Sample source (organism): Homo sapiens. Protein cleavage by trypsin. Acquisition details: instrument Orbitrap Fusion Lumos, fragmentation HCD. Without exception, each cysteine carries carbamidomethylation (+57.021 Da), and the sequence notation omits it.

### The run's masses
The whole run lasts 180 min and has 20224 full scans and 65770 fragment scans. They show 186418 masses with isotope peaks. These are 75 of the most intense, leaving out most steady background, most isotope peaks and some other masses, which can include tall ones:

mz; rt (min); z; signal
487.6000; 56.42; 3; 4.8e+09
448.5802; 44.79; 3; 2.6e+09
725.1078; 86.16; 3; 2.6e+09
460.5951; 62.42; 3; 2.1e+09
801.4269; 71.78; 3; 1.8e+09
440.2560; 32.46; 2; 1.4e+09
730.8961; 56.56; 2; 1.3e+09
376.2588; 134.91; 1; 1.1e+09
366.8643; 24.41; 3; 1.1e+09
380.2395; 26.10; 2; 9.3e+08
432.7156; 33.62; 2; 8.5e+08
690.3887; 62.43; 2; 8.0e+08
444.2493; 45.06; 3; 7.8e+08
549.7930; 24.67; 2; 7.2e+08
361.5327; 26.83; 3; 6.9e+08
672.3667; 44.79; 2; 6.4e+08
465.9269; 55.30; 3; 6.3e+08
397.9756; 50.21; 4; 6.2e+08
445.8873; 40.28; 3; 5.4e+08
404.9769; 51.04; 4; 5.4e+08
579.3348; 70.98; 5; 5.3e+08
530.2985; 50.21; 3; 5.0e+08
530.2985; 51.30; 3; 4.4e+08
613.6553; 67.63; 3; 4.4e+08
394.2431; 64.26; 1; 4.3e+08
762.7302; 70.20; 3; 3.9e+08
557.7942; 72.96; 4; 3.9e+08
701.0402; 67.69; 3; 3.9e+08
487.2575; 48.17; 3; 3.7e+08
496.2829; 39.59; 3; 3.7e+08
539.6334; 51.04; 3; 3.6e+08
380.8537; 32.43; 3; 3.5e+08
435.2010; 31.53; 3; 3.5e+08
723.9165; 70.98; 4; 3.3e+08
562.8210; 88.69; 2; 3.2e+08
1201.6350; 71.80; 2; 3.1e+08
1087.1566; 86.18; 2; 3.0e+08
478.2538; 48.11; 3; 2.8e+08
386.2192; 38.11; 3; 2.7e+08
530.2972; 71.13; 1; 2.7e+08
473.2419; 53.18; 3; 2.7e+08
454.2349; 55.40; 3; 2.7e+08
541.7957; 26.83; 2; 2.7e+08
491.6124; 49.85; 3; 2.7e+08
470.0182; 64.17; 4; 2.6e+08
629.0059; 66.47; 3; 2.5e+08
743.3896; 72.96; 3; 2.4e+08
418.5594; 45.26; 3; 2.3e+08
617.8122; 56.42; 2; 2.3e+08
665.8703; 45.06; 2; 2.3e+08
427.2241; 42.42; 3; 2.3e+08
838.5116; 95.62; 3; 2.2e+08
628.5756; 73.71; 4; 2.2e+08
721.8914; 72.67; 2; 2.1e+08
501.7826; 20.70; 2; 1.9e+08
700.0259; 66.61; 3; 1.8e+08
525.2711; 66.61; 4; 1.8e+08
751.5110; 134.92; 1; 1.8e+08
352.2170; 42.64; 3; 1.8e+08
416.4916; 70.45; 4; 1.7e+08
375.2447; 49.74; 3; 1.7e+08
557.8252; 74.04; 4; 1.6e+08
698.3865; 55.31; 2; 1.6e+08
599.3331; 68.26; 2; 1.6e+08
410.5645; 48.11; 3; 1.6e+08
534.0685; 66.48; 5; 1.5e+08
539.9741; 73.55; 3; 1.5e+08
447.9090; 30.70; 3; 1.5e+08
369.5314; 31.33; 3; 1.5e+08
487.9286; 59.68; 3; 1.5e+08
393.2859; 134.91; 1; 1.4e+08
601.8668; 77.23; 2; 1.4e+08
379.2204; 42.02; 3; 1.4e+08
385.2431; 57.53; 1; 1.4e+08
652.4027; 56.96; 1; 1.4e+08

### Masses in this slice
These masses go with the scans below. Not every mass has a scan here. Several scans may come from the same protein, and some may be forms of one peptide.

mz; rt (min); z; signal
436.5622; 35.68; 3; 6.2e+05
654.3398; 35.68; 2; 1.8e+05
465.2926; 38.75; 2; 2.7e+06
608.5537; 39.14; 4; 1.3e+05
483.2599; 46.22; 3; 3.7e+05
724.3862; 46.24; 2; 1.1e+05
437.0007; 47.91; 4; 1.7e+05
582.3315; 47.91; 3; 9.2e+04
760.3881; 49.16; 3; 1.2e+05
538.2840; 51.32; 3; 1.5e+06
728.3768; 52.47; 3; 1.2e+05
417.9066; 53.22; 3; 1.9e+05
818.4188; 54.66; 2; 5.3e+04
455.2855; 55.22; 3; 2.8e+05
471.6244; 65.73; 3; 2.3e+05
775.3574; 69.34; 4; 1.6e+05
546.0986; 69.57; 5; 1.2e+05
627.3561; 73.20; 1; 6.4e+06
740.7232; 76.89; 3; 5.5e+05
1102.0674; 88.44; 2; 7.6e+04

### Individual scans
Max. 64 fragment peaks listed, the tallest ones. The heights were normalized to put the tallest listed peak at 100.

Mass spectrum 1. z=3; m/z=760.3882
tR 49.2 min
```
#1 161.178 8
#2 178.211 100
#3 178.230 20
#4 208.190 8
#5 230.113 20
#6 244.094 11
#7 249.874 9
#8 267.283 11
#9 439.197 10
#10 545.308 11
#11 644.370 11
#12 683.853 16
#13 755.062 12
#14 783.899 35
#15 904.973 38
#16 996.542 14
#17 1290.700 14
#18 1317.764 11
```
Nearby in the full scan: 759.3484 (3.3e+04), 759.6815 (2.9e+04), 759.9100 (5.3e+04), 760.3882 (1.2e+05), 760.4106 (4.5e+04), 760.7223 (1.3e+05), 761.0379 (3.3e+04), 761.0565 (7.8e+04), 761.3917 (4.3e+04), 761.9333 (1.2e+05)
Sequences that fit:
* GGENIK(+114.04)SINQQSGAHVELQR	probable
Protein: Far upstream element-binding protein 3 (FUBP3, Q96I24)
Peak annotations:
- 244.094: b3
- 545.308: y4
- 644.370: y5
- 683.853: y12²⁺
- 783.899: y14²⁺
- 904.973: y15²⁺

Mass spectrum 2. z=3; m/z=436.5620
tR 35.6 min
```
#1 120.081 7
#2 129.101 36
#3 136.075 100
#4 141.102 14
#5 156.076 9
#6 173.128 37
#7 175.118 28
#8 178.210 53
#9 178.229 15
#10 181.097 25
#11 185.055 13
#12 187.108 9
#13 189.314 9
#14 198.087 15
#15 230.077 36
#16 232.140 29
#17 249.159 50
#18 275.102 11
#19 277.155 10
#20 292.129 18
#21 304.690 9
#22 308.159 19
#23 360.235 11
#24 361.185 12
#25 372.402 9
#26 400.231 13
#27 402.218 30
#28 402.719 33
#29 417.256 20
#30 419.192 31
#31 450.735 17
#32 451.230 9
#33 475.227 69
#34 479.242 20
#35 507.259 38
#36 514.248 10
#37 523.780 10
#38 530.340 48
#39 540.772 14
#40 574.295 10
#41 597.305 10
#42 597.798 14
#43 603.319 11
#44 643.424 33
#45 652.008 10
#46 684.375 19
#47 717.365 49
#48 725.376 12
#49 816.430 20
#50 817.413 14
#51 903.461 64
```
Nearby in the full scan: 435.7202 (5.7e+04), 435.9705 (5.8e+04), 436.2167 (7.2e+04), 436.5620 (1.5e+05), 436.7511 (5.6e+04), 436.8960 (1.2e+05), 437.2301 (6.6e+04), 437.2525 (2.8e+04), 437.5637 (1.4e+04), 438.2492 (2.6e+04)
Sequences that fit:
* IYQSVK(+114.04)NEGR	confident
Protein: Helicase-like transcription factor (HLTF, Q14527)
Peak annotations:
- 136.075: imm(Y)
- 175.118: y1
- 181.097: y3²⁺
- 187.108: int(SV)
- 232.140: y2
- 249.159: a2
- 277.155: b2
- 292.129: int(YQ)
- 361.185: y3
- 475.227: y4
- 507.259: y8-H2O²⁺
- 574.295: b5-NH3
- 597.798: y9²⁺
- 717.365: y5
- 816.430: y6
- 903.461: y7

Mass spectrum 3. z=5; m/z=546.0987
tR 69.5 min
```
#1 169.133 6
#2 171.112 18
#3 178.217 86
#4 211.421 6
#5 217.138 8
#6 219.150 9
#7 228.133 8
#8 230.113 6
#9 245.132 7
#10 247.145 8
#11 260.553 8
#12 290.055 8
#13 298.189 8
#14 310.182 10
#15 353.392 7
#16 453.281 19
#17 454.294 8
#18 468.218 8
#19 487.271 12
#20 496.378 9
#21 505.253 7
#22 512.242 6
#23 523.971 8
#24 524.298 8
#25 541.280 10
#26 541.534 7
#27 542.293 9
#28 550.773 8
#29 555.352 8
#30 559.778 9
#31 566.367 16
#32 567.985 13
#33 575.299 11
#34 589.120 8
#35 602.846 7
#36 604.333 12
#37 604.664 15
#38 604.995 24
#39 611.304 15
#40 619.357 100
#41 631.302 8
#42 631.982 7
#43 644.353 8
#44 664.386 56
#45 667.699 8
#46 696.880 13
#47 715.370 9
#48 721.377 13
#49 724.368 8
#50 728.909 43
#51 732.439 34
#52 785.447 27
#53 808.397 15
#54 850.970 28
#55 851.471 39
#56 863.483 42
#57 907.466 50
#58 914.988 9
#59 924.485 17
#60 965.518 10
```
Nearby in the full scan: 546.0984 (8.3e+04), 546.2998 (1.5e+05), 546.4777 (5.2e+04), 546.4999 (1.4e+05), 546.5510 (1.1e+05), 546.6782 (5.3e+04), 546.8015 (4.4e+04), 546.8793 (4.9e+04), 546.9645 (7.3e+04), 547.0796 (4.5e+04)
Sequences that fit:
* AGKPVICATQMLESMIKK(+114.04)PRPTR	possible
* AGKPVICATQMLESMIK(+114.04)KPRPTR	possible
Protein: Pyruvate kinase PKM (PKM, P14618)
Peak annotations (top candidate):
- 453.281: b5
- 505.253: b10-NH3²⁺
- 523.971: y12³⁺
- 541.280: int(PVICA)
- 555.352: y8²⁺
- 566.367: b6
- 664.386: y10²⁺
- 667.699: y16³⁺
- 728.909: y11²⁺
- 785.447: y12²⁺
- 850.970: y13²⁺
- 851.471: b22³⁺
- 914.988: y14²⁺
- 965.518: y15²⁺

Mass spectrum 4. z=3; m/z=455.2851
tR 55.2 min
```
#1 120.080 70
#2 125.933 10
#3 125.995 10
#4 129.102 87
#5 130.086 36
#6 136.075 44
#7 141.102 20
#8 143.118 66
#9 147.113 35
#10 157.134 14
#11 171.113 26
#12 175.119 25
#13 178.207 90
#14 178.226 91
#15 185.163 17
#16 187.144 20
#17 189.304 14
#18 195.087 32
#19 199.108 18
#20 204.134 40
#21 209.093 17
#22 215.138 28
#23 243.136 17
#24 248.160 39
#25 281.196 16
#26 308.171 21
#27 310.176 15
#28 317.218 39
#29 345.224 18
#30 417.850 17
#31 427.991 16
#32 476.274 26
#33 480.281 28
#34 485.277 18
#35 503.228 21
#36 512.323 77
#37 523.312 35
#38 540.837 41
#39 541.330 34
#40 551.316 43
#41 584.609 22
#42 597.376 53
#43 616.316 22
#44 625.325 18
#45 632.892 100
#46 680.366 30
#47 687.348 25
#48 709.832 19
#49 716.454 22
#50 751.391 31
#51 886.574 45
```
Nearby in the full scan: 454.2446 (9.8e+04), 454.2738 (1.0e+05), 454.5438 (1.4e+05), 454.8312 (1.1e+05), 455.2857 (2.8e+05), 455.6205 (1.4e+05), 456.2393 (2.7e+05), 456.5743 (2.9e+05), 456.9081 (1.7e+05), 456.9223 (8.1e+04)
Sequences that fit:
* VALGHGLK(+114.04)LLTK	confident
Protein: FACT complex subunit SSRP1 (SSRP1, Q08945)
Peak annotations:
- 129.102: y1-H2O
- 130.086: y1-NH3
- 143.118: a2
- 147.113: y1
- 171.113: b2
- 248.160: y2
- 308.171: int(LGH)
- 512.323: y8²⁺
- 540.837: y9²⁺
- 597.376: y10²⁺
- 632.892: y11²⁺
- 716.454: y5
- 886.574: y7

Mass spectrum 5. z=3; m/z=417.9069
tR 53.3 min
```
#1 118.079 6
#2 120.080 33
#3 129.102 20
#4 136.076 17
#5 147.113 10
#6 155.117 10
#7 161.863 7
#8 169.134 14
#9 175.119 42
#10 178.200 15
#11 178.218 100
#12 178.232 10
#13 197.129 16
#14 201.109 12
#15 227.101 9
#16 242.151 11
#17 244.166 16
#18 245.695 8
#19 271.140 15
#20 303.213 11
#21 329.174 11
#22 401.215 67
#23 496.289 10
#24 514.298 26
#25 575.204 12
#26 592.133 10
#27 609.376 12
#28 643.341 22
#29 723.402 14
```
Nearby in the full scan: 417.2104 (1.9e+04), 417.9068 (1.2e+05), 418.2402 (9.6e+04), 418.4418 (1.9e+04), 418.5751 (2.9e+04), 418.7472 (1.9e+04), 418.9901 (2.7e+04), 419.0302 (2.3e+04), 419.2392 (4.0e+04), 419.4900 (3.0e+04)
Sequences that fit:
* GK(+114.04)PVLELPER	confident
Protein: Helicase-like transcription factor (HLTF, Q14527)
Peak annotations:
- 175.119: y1
- 201.109: y3²⁺
- 401.215: y3
- 496.289: b4
- 514.298: y4
- 609.376: b5
- 643.341: y5

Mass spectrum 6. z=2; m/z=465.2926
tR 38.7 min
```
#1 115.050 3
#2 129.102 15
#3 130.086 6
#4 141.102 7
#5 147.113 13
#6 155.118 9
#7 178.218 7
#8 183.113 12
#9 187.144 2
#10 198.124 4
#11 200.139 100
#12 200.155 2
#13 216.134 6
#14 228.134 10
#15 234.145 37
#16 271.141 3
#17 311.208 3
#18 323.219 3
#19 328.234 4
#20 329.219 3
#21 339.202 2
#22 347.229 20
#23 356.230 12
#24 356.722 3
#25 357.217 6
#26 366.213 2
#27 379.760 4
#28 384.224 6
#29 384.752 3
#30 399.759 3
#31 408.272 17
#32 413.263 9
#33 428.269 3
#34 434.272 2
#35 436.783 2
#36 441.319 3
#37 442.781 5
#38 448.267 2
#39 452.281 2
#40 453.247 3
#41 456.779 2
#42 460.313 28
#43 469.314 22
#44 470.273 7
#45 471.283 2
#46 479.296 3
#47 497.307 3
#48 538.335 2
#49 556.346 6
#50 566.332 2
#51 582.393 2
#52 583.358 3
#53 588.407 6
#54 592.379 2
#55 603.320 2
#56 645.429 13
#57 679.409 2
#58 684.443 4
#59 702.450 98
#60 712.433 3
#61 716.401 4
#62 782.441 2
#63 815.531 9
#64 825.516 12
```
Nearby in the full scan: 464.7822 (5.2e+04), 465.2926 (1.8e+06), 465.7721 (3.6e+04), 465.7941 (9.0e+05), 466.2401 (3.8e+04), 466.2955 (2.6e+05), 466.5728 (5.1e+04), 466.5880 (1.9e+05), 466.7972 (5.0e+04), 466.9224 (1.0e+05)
Sequences that fit:
* NIK(+114.04)IISK	confident
Protein: Pyruvate kinase PKM (PKM, P14618)
Peak annotations:
- 129.102: y1-H2O
- 130.086: y1-NH3
- 147.113: y1
- 200.139: a2
- 216.134: y2-H2O
- 228.134: b2
- 234.145: y2
- 328.234: int(IK(+114.04)-CO)
- 329.219: y3-H2O
- 347.229: y3
- 356.230: int(IK(+114.04))
- 399.759: y6-NH3²⁺
- 408.272: y6²⁺
- 453.247: b3-NH3
- 456.779: p-NH3²⁺
- 460.313: y4
- 469.314: int(IK(+114.04)I)
- 470.273: b3
- 556.346: int(K(+114.04)IIS)
- 566.332: b4-NH3
- 582.393: int(IK(+114.04)II)
- 583.358: b4
- 679.409: b5-NH3
- 684.443: y5-H2O
- 702.450: y5
- 815.531: y6

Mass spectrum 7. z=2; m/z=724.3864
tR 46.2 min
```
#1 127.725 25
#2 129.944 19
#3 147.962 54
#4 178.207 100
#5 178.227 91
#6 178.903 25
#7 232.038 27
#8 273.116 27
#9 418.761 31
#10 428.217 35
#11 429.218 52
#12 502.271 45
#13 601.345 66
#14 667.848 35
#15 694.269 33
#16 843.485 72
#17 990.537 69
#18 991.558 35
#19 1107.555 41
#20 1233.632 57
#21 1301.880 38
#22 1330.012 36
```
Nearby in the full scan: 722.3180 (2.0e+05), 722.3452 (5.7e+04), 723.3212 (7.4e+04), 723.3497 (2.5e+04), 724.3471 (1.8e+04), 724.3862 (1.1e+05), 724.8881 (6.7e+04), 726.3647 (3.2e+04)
Sequences that fit:
* ITGDAFK(+114.04)VQQAR	confident
Protein: Far upstream element-binding protein 3 (FUBP3, Q96I24)
Peak annotations:
- 502.271: y4
- 601.345: y5
- 667.848: y11²⁺
- 843.485: y6
- 990.537: y7
- 1233.632: y10

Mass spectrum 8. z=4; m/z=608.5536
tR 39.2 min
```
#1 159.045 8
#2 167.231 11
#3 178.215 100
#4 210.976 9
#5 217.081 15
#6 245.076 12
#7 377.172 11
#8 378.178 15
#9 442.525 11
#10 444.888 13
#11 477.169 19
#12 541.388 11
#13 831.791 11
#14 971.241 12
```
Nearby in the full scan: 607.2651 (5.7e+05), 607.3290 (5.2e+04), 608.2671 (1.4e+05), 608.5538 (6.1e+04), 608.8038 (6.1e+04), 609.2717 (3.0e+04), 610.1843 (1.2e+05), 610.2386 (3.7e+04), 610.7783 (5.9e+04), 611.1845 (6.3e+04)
Sequences that fit: none found

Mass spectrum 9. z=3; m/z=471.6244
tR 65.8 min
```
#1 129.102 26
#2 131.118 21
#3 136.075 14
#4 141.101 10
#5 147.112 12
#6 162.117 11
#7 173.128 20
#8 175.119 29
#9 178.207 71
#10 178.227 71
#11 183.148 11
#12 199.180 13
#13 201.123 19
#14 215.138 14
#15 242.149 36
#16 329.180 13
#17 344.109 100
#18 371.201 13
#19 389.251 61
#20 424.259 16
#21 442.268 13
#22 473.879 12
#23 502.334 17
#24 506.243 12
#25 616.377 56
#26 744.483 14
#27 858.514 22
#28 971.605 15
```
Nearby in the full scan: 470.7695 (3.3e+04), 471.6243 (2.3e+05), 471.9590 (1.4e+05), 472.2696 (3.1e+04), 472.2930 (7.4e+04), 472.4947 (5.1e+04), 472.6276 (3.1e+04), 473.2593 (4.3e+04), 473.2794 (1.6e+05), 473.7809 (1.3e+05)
Sequences that fit:
* LQSLIK(+114.04)NITLR	confident
Protein: Helicase-like transcription factor (HLTF, Q14527)
Peak annotations:
- 175.119: y1
- 242.149: b2
- 329.180: b3
- 389.251: y3
- 424.259: b4-H2O
- 442.268: b4
- 502.334: y4
- 616.377: y5
- 858.514: y6
- 971.605: y7

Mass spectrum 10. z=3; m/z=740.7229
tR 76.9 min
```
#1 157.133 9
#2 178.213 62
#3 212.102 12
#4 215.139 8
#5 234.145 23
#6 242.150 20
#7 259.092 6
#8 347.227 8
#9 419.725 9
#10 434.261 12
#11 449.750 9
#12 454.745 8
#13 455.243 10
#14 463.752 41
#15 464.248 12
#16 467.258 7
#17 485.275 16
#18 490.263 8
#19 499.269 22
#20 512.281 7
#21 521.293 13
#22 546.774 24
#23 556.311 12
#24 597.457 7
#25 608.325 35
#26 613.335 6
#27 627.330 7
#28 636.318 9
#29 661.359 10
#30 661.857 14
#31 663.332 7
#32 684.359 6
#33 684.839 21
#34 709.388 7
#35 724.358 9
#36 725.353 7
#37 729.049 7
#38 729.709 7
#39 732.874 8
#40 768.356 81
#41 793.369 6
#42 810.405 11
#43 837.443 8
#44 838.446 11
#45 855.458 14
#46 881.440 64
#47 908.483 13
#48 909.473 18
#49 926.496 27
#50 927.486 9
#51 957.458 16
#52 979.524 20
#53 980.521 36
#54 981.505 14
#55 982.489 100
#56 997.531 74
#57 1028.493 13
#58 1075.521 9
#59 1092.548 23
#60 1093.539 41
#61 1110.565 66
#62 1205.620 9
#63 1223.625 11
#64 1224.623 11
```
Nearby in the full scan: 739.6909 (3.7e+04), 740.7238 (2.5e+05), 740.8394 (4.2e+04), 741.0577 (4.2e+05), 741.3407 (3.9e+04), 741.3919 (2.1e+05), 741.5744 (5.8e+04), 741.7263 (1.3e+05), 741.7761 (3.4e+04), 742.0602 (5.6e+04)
Sequences that fit:
* QK(+114.04)LEELAALQTLCSSSISK	confident
Protein: Transmembrane protein 120B (TMEM120B, A0PK00)
Peak annotations:
- 215.139: int(TL)
- 234.145: y2
- 242.150: int(LQ)
- 259.092: int(EE)
- 347.227: y3
- 434.261: y4
- 454.745: b7-H2O²⁺
- 463.752: b7²⁺
- 467.258: b3-NH3
- 485.275: int(K(+114.04)LE)
- 490.263: b8-H2O²⁺
- 499.269: b8²⁺
- 521.293: y5
- 546.774: y10-H2O²⁺
- 608.325: y6
- 613.335: b4
- 661.359: b11-H2O²⁺
- 661.857: b11-NH3²⁺
- 724.358: b5-H2O
- 725.353: b5-NH3
- 768.356: y7
- 837.443: b6-H2O
- 855.458: b6
- 881.440: y8
- 908.483: b7-H2O
- 909.473: b7-NH3
- 926.496: b7
- 979.524: b8-H2O
- 982.489: y9
- 997.531: b8
- 1205.620: y11-H2O
- 1223.625: y11
- 1224.623: y11 iso1

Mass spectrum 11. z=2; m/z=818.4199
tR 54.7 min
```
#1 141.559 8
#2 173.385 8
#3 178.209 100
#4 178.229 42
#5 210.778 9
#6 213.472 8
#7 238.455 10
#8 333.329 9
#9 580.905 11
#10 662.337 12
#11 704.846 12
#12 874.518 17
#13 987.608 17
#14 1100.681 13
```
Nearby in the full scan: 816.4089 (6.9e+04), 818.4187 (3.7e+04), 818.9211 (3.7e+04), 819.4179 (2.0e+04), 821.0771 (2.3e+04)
Sequences that fit:
* CCSGAIIVLTK(+114.04)SGR	possible
Protein: Pyruvate kinase PKM (PKM, P14618), if the peptide is right
Peak annotations:
- 874.518: y7
- 987.608: y8
- 1100.681: y9

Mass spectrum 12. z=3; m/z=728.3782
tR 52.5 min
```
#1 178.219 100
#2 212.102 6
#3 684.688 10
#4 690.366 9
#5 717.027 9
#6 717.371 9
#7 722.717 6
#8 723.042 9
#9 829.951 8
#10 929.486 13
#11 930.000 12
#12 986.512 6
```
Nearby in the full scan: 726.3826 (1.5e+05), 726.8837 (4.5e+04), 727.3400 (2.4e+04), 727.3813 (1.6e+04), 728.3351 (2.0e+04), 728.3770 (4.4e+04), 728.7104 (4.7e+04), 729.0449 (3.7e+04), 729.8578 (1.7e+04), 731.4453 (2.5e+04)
Sequences that fit:
* NPNAQQTK(+114.04)AVLDLESERR	possible
Protein: Helicase-like transcription factor (HLTF, Q14527), if the peptide is right
Peak annotations:
- 212.102: b2
- 690.366: y17³⁺
- 829.951: y13²⁺
- 929.486: y15²⁺
- 986.512: y16²⁺

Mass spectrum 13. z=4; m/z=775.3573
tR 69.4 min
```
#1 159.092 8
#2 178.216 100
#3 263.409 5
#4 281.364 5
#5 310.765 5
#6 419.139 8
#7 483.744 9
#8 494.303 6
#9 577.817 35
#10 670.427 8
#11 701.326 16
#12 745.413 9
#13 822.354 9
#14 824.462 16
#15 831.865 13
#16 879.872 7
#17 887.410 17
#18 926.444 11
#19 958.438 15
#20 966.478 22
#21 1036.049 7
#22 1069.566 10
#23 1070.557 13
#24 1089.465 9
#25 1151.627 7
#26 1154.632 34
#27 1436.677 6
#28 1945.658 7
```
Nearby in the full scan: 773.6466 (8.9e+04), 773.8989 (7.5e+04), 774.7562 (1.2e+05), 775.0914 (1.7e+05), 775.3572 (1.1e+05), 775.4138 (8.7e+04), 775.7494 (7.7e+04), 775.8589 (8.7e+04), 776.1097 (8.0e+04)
Sequences that fit:
* K(+114.04)QSHAASAAPQASSPPDYTMAWAEYYR	possible
Protein: Far upstream element-binding protein 3 (FUBP3, Q96I24), if the peptide is right
Peak annotations:
- 159.092: imm(W)
- 483.744: b9²⁺
- 701.326: y5
- 831.865: y13²⁺
- 887.410: y6
- 958.438: y7
- 966.478: b9
- 1089.465: y8
- 1436.677: b14

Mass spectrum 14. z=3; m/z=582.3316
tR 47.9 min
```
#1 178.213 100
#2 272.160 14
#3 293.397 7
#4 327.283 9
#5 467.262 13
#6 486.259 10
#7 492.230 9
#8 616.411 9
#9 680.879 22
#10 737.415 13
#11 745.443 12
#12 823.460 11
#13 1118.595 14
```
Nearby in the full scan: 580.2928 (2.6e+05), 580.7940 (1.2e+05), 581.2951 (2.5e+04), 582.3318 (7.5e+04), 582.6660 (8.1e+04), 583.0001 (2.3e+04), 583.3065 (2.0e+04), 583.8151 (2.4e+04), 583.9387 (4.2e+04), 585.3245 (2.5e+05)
Sequences that fit:
* TGLIK(+114.04)GSGTAEVELKK	probable
Protein: Pyruvate kinase PKM (PKM, P14618)
Peak annotations:
- 272.160: b3
- 616.411: y5
- 680.879: y12²⁺
- 737.415: y13²⁺
- 745.443: y6
- 1118.595: y11

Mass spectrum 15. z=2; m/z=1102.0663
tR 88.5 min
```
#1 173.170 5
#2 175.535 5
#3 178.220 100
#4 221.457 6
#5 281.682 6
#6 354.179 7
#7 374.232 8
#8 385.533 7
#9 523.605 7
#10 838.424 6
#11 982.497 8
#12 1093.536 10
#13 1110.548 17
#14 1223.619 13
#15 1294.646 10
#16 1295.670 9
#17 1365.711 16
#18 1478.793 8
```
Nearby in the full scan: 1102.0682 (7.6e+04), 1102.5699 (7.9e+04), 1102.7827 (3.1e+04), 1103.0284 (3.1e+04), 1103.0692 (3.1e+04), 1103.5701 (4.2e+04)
Compared with scan 10, this peptide measures about 17.03 Da lighter. Recurring here: scan 10's y9 and y11. Moved by the same mass: that scan's b6 to 838.424.
Sequences that fit:
* (-17.03)-QK(+114.04)LEELAALQTLCSSSISK	probable
Protein: Transmembrane protein 120B (TMEM120B, A0PK00)
Peak annotations:
- 354.179: b2
- 838.424: b6
- 982.497: y9
- 1093.536: p-NH3²⁺
- 1110.548: y10
- 1223.619: y11
- 1294.646: y12
- 1365.711: y13
- 1478.793: y14

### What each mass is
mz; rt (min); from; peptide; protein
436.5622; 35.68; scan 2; IYQSVK(+114.04)NEGR; HLTF
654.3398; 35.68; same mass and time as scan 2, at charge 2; IYQSVK(+114.04)NEGR; HLTF
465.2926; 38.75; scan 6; NIK(+114.04)IISK; PKM
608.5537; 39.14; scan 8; unknown; -
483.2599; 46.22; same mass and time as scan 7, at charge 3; ITGDAFK(+114.04)VQQAR; FUBP3
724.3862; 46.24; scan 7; ITGDAFK(+114.04)VQQAR; FUBP3
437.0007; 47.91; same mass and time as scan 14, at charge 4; TGLIK(+114.04)GSGTAEVELKK; PKM
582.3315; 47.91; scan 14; TGLIK(+114.04)GSGTAEVELKK; PKM
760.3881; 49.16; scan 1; GGENIK(+114.04)SINQQSGAHVELQR; FUBP3
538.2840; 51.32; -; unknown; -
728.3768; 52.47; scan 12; NPNAQQTK(+114.04)AVLDLESERR (uncertain); HLTF, if the peptide is right
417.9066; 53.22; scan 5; GK(+114.04)PVLELPER; HLTF
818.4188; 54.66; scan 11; CCSGAIIVLTK(+114.04)SGR (uncertain); PKM, if the peptide is right
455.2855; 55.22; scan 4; VALGHGLK(+114.04)LLTK; SSRP1
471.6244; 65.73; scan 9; LQSLIK(+114.04)NITLR; HLTF
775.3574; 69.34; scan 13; K(+114.04)QSHAASAAPQASSPPDYTMAWAEYYR (uncertain); FUBP3, if the peptide is right
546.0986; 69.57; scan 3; AGKPVICATQMLESMIKK(+114.04)PRPTR (site uncertain); PKM
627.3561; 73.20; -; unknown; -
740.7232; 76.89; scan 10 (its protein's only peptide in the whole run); QK(+114.04)LEELAALQTLCSSSISK; TMEM120B (rests on one peptide)
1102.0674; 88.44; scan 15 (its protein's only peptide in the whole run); (-17.03)-QK(+114.04)LEELAALQTLCSSSISK; TMEM120B (rests on one peptide)

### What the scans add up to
- Scans 1 and 7: 2 peptides of Far upstream element-binding protein 3 (FUBP3, Q96I24). These scans cover residues 214-225 and 373-392 of its 572 residues. Scan 13 may belong here too.
- Scans 2, 5 and 9: 3 peptides of Helicase-like transcription factor (HLTF, Q14527). These scans cover residues 633-643, 652-661 and 677-686 of its 1009 residues. Scan 12 may belong here too.
- Scans 3, 6 and 14: 3 peptides of Pyruvate kinase PKM (PKM, P14618). These scans cover residues 121-136, 264-270 and 320-342 of its 531 residues. Scan 11 may belong here too.